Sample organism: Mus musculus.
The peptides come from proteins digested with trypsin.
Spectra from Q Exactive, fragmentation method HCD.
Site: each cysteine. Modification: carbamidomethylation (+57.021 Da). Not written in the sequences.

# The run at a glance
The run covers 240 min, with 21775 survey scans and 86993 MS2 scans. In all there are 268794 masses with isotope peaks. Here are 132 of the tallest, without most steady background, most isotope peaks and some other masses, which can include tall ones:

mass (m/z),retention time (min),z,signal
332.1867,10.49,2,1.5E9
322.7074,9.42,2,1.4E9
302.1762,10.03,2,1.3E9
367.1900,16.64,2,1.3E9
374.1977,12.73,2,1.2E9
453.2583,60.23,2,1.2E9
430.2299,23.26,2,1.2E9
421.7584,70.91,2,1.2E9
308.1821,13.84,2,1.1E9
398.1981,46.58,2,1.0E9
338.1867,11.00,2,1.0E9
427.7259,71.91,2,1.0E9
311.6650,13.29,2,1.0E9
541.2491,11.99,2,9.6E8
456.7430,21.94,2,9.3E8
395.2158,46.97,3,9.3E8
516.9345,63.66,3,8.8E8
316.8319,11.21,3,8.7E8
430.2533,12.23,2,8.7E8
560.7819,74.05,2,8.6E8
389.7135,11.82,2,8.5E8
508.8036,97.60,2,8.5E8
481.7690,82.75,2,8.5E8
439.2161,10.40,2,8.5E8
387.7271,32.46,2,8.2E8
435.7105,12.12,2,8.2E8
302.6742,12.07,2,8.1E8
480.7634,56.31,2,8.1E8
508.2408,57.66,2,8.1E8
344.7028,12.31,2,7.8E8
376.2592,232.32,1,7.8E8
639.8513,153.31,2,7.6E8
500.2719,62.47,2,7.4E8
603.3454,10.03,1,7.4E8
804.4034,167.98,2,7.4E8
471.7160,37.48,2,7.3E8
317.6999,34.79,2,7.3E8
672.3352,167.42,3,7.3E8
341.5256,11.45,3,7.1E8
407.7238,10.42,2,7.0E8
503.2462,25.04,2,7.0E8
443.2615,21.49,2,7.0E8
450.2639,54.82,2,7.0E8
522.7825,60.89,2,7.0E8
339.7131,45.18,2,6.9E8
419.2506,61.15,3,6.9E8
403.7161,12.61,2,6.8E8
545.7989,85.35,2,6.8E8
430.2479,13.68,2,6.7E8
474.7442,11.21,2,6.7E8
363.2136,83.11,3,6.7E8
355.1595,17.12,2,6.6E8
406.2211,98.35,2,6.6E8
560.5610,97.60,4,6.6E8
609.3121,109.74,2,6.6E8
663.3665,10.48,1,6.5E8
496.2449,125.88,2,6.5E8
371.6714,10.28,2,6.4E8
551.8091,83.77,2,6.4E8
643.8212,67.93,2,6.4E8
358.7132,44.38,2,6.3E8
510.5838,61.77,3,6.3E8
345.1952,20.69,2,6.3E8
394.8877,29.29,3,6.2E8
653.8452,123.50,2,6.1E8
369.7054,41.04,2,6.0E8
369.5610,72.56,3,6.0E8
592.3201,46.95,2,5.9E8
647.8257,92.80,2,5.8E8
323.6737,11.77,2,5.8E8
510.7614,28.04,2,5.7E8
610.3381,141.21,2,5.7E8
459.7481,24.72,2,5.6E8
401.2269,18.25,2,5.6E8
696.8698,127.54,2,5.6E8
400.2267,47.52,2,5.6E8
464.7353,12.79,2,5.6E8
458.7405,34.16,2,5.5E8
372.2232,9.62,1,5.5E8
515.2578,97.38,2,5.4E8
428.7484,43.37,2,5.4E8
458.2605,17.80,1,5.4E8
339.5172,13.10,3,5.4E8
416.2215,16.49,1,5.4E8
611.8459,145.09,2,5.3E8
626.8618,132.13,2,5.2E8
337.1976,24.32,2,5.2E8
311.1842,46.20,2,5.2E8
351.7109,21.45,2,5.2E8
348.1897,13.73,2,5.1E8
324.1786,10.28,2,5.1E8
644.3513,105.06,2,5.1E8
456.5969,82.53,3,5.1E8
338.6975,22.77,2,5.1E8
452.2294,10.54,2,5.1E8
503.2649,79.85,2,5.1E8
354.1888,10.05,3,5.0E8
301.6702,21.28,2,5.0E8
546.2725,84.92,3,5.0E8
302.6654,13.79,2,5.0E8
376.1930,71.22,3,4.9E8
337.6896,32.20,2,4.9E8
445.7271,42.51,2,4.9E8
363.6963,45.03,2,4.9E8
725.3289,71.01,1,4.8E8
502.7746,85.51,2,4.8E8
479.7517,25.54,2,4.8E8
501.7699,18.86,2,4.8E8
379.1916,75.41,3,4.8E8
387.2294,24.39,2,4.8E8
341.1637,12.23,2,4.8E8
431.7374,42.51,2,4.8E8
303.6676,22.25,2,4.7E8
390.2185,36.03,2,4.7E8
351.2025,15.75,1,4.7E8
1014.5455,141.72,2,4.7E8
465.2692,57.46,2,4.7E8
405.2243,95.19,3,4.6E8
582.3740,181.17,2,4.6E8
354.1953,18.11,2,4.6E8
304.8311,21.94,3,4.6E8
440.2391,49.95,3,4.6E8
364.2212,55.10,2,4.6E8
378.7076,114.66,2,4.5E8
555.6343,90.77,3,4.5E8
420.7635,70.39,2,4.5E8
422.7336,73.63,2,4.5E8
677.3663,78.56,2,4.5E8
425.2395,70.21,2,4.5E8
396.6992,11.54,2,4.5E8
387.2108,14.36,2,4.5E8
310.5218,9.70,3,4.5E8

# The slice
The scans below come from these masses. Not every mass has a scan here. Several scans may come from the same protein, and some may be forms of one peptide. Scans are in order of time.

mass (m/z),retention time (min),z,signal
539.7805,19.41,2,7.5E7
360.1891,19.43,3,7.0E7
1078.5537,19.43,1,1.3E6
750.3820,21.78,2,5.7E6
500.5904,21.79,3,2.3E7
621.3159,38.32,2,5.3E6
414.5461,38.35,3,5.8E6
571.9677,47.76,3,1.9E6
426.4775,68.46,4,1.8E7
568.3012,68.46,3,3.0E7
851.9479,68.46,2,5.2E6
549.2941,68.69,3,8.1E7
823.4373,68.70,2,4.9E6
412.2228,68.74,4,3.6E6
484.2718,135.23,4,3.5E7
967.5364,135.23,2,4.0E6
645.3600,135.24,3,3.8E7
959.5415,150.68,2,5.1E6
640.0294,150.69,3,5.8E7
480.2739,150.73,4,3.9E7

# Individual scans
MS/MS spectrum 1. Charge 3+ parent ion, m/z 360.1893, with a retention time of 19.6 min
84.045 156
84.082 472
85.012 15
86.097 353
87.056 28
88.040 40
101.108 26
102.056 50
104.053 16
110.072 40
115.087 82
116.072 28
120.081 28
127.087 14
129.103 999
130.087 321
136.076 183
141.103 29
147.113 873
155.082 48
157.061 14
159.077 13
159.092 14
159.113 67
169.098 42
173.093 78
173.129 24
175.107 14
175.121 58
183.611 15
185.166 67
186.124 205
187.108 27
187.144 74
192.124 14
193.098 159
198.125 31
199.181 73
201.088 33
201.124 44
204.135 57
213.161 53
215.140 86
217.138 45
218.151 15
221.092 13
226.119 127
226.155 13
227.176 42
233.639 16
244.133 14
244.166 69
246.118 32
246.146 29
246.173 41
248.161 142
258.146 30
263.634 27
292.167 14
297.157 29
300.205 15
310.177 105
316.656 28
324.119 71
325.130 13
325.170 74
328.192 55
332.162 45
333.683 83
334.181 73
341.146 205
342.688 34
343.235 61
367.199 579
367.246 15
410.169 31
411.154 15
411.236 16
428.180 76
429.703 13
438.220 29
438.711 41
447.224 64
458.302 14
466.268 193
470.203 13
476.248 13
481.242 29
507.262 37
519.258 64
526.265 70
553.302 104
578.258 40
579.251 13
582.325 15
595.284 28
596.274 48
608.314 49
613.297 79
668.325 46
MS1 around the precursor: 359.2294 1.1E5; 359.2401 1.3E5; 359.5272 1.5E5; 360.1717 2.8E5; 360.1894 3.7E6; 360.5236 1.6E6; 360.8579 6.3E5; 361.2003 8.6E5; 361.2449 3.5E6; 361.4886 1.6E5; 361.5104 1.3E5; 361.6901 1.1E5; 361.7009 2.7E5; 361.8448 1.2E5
Candidates:
1. GKPQDSVGYK | almost certain
Annotation: {"147.113": "y1", "310.177": "y2", "367.199": "y3", "466.268": "y4", "233.639": "y4²⁺", "553.302": "y5", "668.325": "y6", "447.224": "y8²⁺", "186.124": "b2", "411.236": "b4", "526.265": "b5", "263.634": "b5²⁺", "613.297": "b6", "129.103": "y1-H2O", "130.087": "y1-NH3", "292.167": "y2-H2O", "438.220": "y8-H2O²⁺", "438.711": "y8-NH3²⁺", "169.098": "b2-NH3", "595.284": "b6-H2O", "596.274": "b6-NH3", "341.146": "int. PQD", "428.180": "int. PQDS", "84.045": "Imm-Q-NH3", "84.082": "Imm-K-NH3", "88.040": "Imm-D", "101.108": "Imm-K", "136.076": "Imm-Y"}

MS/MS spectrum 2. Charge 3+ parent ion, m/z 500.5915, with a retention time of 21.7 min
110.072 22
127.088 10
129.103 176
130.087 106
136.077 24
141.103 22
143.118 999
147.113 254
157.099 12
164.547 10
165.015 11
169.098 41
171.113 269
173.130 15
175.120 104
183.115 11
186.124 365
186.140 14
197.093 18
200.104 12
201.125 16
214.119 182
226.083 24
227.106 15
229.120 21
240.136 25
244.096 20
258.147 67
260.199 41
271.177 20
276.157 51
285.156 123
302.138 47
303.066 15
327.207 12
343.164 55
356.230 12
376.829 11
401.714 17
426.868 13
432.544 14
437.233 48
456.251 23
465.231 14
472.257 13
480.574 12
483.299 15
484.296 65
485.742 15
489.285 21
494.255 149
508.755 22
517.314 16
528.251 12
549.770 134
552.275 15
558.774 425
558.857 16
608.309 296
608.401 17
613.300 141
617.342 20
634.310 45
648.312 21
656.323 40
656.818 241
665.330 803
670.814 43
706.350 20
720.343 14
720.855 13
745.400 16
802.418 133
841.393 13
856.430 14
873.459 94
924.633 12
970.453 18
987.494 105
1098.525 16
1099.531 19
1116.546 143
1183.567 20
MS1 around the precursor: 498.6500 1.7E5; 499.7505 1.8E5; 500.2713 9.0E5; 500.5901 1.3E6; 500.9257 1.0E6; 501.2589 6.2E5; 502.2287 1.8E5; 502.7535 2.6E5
Candidates:
1. AVNVENAGQQRGEK | almost certain
Annotation: {"147.113": "y1", "276.157": "y2", "489.285": "y4", "617.342": "y5", "745.400": "y6", "802.418": "y7", "401.714": "y7²⁺", "873.459": "y8", "437.233": "y8²⁺", "987.494": "y9", "494.255": "y9²⁺", "1116.546": "y10", "558.774": "y10²⁺", "608.309": "y11²⁺", "665.330": "y12²⁺", "171.113": "b2", "285.156": "b3", "129.103": "y1-H2O", "130.087": "y1-NH3", "258.147": "y2-H2O", "472.257": "y4-NH3", "856.430": "y8-NH3", "485.742": "y9-NH3²⁺", "1098.525": "y10-H2O", "549.770": "y10-H2O²⁺", "656.323": "y12-H2O²⁺", "656.818": "y12-NH3²⁺", "706.350": "y13-NH3²⁺", "143.118": "a2", "186.124": "int. VN-CO", "201.125": "int. VE-CO", "214.119": "int. VN", "226.083": "int. EN-H2O", "229.120": "int. VE", "244.096": "int. EN", "343.164": "int. NVE", "1099.531": "y10-H2O+i"}

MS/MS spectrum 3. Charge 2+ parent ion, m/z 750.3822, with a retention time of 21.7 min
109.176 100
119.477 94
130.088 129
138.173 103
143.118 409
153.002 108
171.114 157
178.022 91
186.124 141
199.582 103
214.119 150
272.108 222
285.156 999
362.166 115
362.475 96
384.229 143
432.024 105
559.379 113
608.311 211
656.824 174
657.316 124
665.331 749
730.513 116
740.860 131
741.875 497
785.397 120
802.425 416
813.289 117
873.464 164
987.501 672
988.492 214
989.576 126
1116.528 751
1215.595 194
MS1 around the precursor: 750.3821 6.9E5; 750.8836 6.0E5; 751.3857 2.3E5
The same neutral mass as scan 2, at another charge and at about the same time. Recurring here: that scan's b2, b3, y7, y8, y9, y10, y11²⁺ and y12²⁺.
Candidates:
1. AVNVENAGQQRGEK | highly likely
Annotation: {"802.425": "y7", "873.464": "y8", "987.501": "y9", "1116.528": "y10", "1215.595": "y11", "608.311": "y11²⁺", "665.331": "y12²⁺", "171.114": "b2", "285.156": "b3", "384.229": "b4", "130.088": "y1-NH3", "785.397": "y7-NH3", "656.824": "y12-NH3²⁺", "143.118": "a2", "741.875": "precursor-NH3²⁺", "186.124": "int. VN-CO", "214.119": "int. VN"}

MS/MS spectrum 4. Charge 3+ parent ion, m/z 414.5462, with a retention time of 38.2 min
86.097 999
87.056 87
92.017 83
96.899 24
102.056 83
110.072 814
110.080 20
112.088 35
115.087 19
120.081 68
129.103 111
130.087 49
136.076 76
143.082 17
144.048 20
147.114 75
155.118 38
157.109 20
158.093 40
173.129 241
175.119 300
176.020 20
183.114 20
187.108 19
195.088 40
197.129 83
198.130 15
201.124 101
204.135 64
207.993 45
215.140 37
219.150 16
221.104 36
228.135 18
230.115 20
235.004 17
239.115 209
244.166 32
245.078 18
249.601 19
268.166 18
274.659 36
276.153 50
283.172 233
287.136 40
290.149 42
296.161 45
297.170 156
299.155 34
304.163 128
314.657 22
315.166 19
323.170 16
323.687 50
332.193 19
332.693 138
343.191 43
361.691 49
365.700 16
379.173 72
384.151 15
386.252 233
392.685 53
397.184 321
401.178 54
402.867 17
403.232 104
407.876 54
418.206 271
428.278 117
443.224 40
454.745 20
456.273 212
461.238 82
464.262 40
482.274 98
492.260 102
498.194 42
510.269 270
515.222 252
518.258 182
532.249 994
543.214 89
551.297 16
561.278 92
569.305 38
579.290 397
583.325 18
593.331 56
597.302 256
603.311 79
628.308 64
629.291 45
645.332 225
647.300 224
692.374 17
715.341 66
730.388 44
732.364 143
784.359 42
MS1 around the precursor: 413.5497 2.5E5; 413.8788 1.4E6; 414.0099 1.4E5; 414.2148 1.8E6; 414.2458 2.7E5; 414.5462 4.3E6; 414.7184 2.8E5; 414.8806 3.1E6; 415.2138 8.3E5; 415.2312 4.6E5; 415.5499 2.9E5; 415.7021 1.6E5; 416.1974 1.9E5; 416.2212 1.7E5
Candidates:
1. HTTGLSLNNER | almost certain
Annotation: {"175.119": "y1", "304.163": "y2", "418.206": "y3", "532.249": "y4", "645.332": "y5", "323.170": "y5²⁺", "732.364": "y6", "239.115": "b2", "397.184": "b4", "510.269": "b5", "597.302": "b6", "299.155": "b6²⁺", "157.109": "y1-H2O", "158.093": "y1-NH3", "287.136": "y2-NH3", "401.178": "y3-NH3", "515.222": "y4-NH3", "628.308": "y5-NH3", "314.657": "y5-NH3²⁺", "715.341": "y6-NH3", "443.224": "y8-NH3²⁺", "221.104": "b2-H2O", "379.173": "b4-H2O", "492.260": "b5-H2O", "579.290": "b6-H2O", "290.149": "b6-H2O²⁺", "692.374": "b7-H2O", "482.274": "a5", "569.305": "a6", "173.129": "int. LS-CO", "183.114": "int. LS-H2O", "201.124": "int. LS", "228.135": "int. LN", "315.166": "int. SLN", "86.097": "Imm-L/I", "87.056": "Imm-N", "102.056": "Imm-E", "110.072": "Imm-H", "112.088": "Imm-R-NH3"}

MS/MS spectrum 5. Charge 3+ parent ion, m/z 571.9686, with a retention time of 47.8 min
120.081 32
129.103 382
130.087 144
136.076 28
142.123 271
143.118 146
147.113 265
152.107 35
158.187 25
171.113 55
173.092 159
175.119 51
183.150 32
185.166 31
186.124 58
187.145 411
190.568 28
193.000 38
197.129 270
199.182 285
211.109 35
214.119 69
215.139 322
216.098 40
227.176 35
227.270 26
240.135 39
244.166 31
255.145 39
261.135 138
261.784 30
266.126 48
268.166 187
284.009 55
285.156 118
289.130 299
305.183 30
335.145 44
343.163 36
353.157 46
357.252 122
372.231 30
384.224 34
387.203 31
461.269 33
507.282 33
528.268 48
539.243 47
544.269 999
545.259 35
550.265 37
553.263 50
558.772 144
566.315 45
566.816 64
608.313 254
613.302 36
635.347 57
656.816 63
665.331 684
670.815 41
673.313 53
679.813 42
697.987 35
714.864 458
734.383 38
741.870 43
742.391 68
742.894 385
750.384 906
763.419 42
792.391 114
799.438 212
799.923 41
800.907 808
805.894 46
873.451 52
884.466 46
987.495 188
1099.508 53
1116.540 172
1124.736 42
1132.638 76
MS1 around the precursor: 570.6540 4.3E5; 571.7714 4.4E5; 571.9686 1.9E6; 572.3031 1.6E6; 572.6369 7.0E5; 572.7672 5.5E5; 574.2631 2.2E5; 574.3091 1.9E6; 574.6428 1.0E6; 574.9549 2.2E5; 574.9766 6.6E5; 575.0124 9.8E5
Compared with scan 2, the neutral mass is about 214.13 Da heavier. Recurring here: scan 2's y1, y8, y9, y10, y10²⁺, y11²⁺ and y12²⁺.
Candidates:
1. ITAVNVENAGQQRGEK | almost certain
Annotation: {"147.113": "y1", "873.451": "y8", "987.495": "y9", "1116.540": "y10", "558.772": "y10²⁺", "608.313": "y11²⁺", "665.331": "y12²⁺", "714.864": "y13²⁺", "750.384": "y14²⁺", "800.907": "y15²⁺", "215.139": "b2", "129.103": "y1-H2O", "130.087": "y1-NH3", "1099.508": "y10-NH3", "550.265": "y10-NH3²⁺", "656.816": "y12-NH3²⁺", "741.870": "y14-NH3²⁺", "792.391": "y15-NH3²⁺", "197.129": "b2-H2O", "268.166": "b3-H2O", "187.145": "a2", "143.118": "int. AV-CO", "171.113": "int. AV", "173.092": "int. TA", "186.124": "int. VN-CO", "214.119": "int. VN", "285.156": "int. AVN", "343.163": "int. NVE", "384.224": "int. AVNV"}

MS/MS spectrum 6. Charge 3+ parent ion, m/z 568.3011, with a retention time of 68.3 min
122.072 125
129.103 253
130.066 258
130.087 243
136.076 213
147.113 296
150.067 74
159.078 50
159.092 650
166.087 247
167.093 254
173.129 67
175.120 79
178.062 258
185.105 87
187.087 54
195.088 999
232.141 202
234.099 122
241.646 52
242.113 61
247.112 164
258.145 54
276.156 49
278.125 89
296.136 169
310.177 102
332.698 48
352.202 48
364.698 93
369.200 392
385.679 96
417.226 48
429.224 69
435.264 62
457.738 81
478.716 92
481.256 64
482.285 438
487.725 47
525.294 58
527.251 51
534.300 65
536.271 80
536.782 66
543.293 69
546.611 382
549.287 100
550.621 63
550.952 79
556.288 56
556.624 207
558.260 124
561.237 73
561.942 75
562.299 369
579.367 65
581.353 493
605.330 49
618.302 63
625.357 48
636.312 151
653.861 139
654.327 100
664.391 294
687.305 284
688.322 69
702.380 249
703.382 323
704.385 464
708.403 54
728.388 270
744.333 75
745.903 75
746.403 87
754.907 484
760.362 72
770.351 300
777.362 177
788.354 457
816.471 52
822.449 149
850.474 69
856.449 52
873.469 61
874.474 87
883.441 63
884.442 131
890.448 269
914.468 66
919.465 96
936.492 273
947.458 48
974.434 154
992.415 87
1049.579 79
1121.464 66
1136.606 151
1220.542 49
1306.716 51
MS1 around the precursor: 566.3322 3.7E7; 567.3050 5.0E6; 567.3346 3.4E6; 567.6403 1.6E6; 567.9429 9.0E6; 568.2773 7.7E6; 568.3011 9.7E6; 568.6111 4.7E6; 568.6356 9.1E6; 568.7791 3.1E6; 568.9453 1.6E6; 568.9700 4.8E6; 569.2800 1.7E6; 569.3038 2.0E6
Candidates:
1. GHTTGLSLNNERLYK | almost certain
Annotation: {"147.113": "y1", "310.177": "y2", "579.367": "y4", "708.403": "y5", "822.449": "y6", "936.492": "y7", "1049.579": "y8", "525.294": "y8²⁺", "1136.606": "y9", "1306.716": "y11", "653.861": "y11²⁺", "704.385": "y12²⁺", "754.907": "y13²⁺", "195.088": "b2", "296.136": "b3", "654.327": "b7", "129.103": "y1-H2O", "130.087": "y1-NH3", "919.465": "y7-NH3", "745.903": "y13-H2O²⁺", "746.403": "y13-NH3²⁺", "278.125": "b3-H2O", "636.312": "b7-H2O", "167.093": "a2", "562.299": "precursor-H2O³⁺", "258.145": "int. GLS", "136.076": "Imm-Y"}
Another precursor seems to contribute: RNSAEETWM[+15.9949]VIHGR (3+, m/z 567.94): y1 175.120, y2 232.141, y3 369.200, b4 429.224, y4 482.285, y5 581.353, b6 687.305, y6 728.388, b7 788.354, y7 914.468, b8 974.434, b9 1121.464, b10 1220.542

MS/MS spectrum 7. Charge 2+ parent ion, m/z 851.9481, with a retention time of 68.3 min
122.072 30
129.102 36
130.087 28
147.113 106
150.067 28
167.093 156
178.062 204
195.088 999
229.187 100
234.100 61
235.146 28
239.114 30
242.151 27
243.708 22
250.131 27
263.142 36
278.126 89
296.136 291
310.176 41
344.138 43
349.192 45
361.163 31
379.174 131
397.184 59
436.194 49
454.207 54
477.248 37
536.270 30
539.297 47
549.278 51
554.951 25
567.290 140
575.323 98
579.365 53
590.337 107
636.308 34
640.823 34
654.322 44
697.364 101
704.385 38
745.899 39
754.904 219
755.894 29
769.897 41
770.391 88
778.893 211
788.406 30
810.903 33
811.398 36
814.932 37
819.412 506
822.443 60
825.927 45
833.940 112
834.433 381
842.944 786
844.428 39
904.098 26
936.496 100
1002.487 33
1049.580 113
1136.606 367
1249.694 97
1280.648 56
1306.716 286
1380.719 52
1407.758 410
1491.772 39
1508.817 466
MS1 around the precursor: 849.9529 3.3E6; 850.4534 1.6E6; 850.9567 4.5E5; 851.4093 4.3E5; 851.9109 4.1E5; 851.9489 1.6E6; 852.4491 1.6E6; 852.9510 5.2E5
The same neutral mass as scan 6, at another charge and at about the same time. Recurring here: scan 6's y4, y6, y7, y8, y9, y11, y12²⁺ and y13²⁺.
Candidates:
1. GHTTGLSLNNERLYK | almost certain
Annotation: {"147.113": "y1", "310.176": "y2", "579.365": "y4", "822.443": "y6", "936.496": "y7", "1049.580": "y8", "1136.606": "y9", "1249.694": "y10", "1306.716": "y11", "1407.758": "y12", "704.385": "y12²⁺", "1508.817": "y13", "754.904": "y13²⁺", "195.088": "b2", "296.136": "b3", "397.184": "b4", "454.207": "b5", "567.290": "b6", "654.322": "b7", "1280.648": "b12", "640.823": "b12²⁺", "697.364": "b13²⁺", "778.893": "b14²⁺", "129.102": "y1-H2O", "130.087": "y1-NH3", "1491.772": "y13-NH3", "745.899": "y13-H2O²⁺", "814.932": "y14-NH3²⁺", "278.126": "b3-H2O", "379.174": "b4-H2O", "436.194": "b5-H2O", "549.278": "b6-H2O", "636.308": "b7-H2O", "769.897": "b14-H2O²⁺", "770.391": "b14-NH3²⁺", "167.093": "a2", "539.297": "a6", "842.944": "precursor-H2O²⁺", "239.114": "int. HT"}

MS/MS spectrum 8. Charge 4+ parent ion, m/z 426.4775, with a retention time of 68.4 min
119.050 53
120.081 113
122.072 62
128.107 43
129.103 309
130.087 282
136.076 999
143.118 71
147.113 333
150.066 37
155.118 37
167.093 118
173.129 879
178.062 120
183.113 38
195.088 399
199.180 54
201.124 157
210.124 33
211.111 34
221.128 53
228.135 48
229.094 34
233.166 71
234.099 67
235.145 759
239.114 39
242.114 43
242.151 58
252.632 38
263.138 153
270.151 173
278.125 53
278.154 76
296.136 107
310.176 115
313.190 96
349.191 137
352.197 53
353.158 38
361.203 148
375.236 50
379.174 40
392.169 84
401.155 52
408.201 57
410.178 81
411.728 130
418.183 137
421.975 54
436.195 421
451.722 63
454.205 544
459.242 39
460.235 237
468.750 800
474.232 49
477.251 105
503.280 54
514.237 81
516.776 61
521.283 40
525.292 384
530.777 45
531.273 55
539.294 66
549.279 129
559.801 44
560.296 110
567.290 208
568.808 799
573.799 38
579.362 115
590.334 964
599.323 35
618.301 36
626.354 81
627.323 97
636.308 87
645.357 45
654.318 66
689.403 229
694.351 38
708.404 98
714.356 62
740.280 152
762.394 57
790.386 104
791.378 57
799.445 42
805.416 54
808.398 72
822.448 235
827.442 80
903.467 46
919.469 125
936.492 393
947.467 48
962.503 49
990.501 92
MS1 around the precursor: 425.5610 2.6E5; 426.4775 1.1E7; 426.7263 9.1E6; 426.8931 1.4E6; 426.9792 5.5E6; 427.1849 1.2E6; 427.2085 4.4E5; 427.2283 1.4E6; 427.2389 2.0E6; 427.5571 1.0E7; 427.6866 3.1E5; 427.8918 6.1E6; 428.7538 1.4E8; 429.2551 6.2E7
The same neutral mass as scan 6, at another charge and at about the same time. Recurring here: that scan's b7, y1, y2, y4, y5, y6, y7 and y8²⁺.
Candidates:
1. GHTTGLSLNNERLYK | almost certain
Annotation: {"147.113": "y1", "310.176": "y2", "579.362": "y4", "708.404": "y5", "822.448": "y6", "411.728": "y6²⁺", "936.492": "y7", "468.750": "y7²⁺", "525.292": "y8²⁺", "568.808": "y9²⁺", "195.088": "b2", "296.136": "b3", "454.205": "b5", "567.290": "b6", "654.318": "b7", "129.103": "y1-H2O", "130.087": "y1-NH3", "805.416": "y6-NH3", "919.469": "y7-NH3", "460.235": "y7-NH3²⁺", "516.776": "y8-NH3²⁺", "559.801": "y9-H2O²⁺", "560.296": "y9-NH3²⁺", "278.125": "b3-H2O", "379.174": "b4-H2O", "436.195": "b5-H2O", "549.279": "b6-H2O", "636.308": "b7-H2O", "167.093": "a2", "539.294": "a6", "421.975": "precursor-H2O⁴⁺", "173.129": "int. LS-CO", "183.113": "int. LS-H2O", "201.124": "int. LS", "228.135": "int. LN", "229.094": "int. NN", "239.114": "int. HT", "514.237": "int. NNER", "136.076": "Imm-Y"}

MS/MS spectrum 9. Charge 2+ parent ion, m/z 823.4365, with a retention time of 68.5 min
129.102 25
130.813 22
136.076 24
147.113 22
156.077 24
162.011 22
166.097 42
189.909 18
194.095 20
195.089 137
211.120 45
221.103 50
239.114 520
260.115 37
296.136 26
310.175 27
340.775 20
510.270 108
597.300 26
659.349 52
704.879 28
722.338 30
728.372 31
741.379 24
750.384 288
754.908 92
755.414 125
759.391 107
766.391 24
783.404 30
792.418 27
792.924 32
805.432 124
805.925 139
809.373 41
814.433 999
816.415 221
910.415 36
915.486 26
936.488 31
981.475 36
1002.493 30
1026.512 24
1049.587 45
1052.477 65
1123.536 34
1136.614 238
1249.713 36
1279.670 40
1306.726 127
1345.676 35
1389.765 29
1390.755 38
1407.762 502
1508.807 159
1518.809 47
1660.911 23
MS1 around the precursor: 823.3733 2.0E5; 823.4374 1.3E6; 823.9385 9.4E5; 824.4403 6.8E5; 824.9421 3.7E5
Relative to scan 8, the neutral mass is about 57.02 Da lighter. The peaks in common include that scan's y1, y2 and y7. Shifted by that mass: that scan's b3 to 239.114 (b2 here), b6 to 510.270 (b5 here), b7 to 597.300 (b6 here).
Candidates:
1. HTTGLSLNNERLYK | almost certain
Annotation: {"147.113": "y1", "310.175": "y2", "936.488": "y7", "1049.587": "y8", "1136.614": "y9", "1249.713": "y10", "1306.726": "y11", "1407.762": "y12", "1508.807": "y13", "754.908": "y13²⁺", "239.114": "b2", "510.270": "b5", "597.300": "b6", "750.384": "b13²⁺", "129.102": "y1-H2O", "805.432": "y6-NH3", "1389.765": "y12-H2O", "1390.755": "y12-NH3", "221.103": "b2-H2O", "741.379": "b13-H2O²⁺", "211.120": "a2", "814.433": "precursor-H2O²⁺", "136.076": "Imm-Y", "755.414": "y13²⁺+i"}

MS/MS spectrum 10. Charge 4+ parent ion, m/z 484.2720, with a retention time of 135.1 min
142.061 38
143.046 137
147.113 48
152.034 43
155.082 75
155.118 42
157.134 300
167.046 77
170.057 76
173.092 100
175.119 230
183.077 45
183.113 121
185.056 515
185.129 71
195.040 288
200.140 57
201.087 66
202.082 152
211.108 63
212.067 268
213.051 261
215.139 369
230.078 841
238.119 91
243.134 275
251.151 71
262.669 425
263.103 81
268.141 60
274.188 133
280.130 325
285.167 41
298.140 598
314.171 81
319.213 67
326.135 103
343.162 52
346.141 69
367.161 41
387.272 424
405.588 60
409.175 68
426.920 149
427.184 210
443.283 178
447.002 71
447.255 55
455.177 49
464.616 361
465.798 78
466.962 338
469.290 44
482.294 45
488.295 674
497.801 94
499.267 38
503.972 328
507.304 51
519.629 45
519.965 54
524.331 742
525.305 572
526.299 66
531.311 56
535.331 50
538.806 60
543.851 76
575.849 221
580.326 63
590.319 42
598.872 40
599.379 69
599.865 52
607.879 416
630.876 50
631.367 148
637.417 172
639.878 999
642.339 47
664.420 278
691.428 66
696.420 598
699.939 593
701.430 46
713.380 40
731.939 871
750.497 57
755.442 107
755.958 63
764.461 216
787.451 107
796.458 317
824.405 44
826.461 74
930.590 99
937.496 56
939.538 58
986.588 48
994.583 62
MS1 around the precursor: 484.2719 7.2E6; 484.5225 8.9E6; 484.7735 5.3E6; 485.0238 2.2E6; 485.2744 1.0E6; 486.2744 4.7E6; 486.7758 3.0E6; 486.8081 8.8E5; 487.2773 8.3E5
Candidates:
1. DNLEALQRPM[+15.9949]LLHLVR | almost certain
Annotation: {"175.119": "y1", "274.188": "y2", "387.272": "y3", "524.331": "y4", "262.669": "y4²⁺", "637.417": "y5", "319.213": "y5²⁺", "750.497": "y6", "994.583": "y8", "497.801": "y8²⁺", "575.849": "y9²⁺", "639.878": "y10²⁺", "426.920": "y10³⁺", "696.420": "y11²⁺", "464.616": "y11³⁺", "731.939": "y12²⁺", "488.295": "y12³⁺", "796.458": "y13²⁺", "531.311": "y13³⁺", "230.078": "b2", "343.162": "b3", "507.304": "y4-NH3", "930.590": "y8-CH4SO", "465.798": "y8-CH4SO²⁺", "543.851": "y9-CH4SO²⁺", "607.879": "y10-CH4SO²⁺", "631.367": "y10-NH3²⁺", "664.420": "y11-CH4SO²⁺", "699.939": "y12-CH4SO²⁺", "764.461": "y13-CH4SO²⁺", "787.451": "y13-H2O²⁺", "212.067": "b2-H2O", "213.051": "b2-NH3", "326.135": "b3-NH3", "455.177": "b4-NH3", "202.082": "a2", "157.134": "int. AL-CO", "173.092": "int. EA-CO", "183.077": "int. EA-H2O", "185.129": "int. AL", "201.087": "int. EA", "215.139": "int. LE-CO", "243.134": "int. LE", "251.151": "int. LH", "285.167": "int. QR", "314.171": "int. LEA", "469.290": "int. ALQR"}

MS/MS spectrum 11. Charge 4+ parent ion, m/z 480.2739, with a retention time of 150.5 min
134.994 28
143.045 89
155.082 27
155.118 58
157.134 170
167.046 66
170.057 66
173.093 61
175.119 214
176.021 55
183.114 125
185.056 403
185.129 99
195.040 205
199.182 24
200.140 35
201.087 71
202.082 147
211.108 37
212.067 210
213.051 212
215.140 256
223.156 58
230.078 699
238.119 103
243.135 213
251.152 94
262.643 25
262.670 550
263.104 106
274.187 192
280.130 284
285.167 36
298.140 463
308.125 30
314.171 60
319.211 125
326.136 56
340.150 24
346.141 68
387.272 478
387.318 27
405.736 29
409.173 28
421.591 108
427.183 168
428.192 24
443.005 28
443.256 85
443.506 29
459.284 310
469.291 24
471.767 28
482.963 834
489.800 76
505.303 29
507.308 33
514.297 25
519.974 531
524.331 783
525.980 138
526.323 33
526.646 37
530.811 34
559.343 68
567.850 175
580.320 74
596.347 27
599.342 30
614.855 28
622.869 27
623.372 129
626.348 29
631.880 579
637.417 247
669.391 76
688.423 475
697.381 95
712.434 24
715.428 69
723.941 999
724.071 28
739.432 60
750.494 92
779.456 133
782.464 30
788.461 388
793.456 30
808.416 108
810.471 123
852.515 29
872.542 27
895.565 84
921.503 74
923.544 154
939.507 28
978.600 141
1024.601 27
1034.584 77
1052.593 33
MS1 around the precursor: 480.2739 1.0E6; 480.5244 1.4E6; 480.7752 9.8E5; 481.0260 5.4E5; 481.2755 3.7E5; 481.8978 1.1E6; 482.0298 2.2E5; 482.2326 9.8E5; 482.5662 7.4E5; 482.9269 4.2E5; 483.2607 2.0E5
Relative to scan 10, this peptide measures about 15.99 Da lighter. Shared peaks include scan 10's y1, y2, y3, y4, y4²⁺, y5, y5²⁺ and y6. Moved by the same mass, divided by the ion's charge: that scan's y8 to 978.600, y8²⁺ to 489.800, y9²⁺ to 567.850, y10²⁺ to 631.880, y10³⁺ to 421.591.
Candidates:
1. DNLEALQRPMLLHLVR | almost certain
Annotation: {"175.119": "y1", "274.187": "y2", "387.272": "y3", "524.331": "y4", "262.670": "y4²⁺", "637.417": "y5", "319.211": "y5²⁺", "750.494": "y6", "978.600": "y8", "489.800": "y8²⁺", "567.850": "y9²⁺", "631.880": "y10²⁺", "421.591": "y10³⁺", "688.423": "y11²⁺", "459.284": "y11³⁺", "723.941": "y12²⁺", "482.963": "y12³⁺", "788.461": "y13²⁺", "525.980": "y13³⁺", "230.078": "b2", "507.308": "y4-NH3", "559.343": "y9-NH3²⁺", "623.372": "y10-NH3²⁺", "715.428": "y12-NH3²⁺", "779.456": "y13-H2O²⁺", "212.067": "b2-H2O", "213.051": "b2-NH3", "326.136": "b3-NH3", "202.082": "a2", "157.134": "int. AL-CO", "173.093": "int. EA-CO", "185.129": "int. AL", "201.087": "int. EA", "215.140": "int. LE-CO", "223.156": "int. LH-CO", "243.135": "int. LE", "251.152": "int. LH", "285.167": "int. QR", "314.171": "int. LEA", "469.291": "int. ALQR"}

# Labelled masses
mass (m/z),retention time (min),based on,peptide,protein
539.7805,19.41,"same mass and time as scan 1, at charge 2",GKPQDSVGYK,Mttp
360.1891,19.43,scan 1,GKPQDSVGYK,Mttp
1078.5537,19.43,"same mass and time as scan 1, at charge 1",GKPQDSVGYK,Mttp
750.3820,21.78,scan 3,AVNVENAGQQRGEK,Mttp
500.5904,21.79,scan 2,AVNVENAGQQRGEK,Mttp
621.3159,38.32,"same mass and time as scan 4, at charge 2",HTTGLSLNNER,Mttp
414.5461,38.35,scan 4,HTTGLSLNNER,Mttp
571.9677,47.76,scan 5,ITAVNVENAGQQRGEK,Mttp
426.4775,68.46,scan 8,GHTTGLSLNNERLYK,Mttp
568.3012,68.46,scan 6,GHTTGLSLNNERLYK,Mttp
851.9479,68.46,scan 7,GHTTGLSLNNERLYK,Mttp
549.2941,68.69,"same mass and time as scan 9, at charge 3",HTTGLSLNNERLYK,Mttp
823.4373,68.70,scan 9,HTTGLSLNNERLYK,Mttp
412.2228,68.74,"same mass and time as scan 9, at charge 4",HTTGLSLNNERLYK,Mttp
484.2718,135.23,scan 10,DNLEALQRPM[+15.9949]LLHLVR,Mttp
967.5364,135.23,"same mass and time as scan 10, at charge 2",DNLEALQRPM[+15.9949]LLHLVR,Mttp
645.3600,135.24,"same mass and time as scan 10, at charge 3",DNLEALQRPM[+15.9949]LLHLVR,Mttp
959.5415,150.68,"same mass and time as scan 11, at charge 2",DNLEALQRPMLLHLVR,Mttp
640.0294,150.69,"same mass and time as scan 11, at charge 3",DNLEALQRPMLLHLVR,Mttp
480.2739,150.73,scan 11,DNLEALQRPMLLHLVR,Mttp

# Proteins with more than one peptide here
- Scans 1, 2, 3, 4, 5, 6, 7, 8, 9, 10 and 11: 7 peptides of Microsomal triglyceride transfer protein large subunit (Mttp, O08601). These scans cover residues 21-35, 49-58, 84-99 and 114-129 of its 894 residues.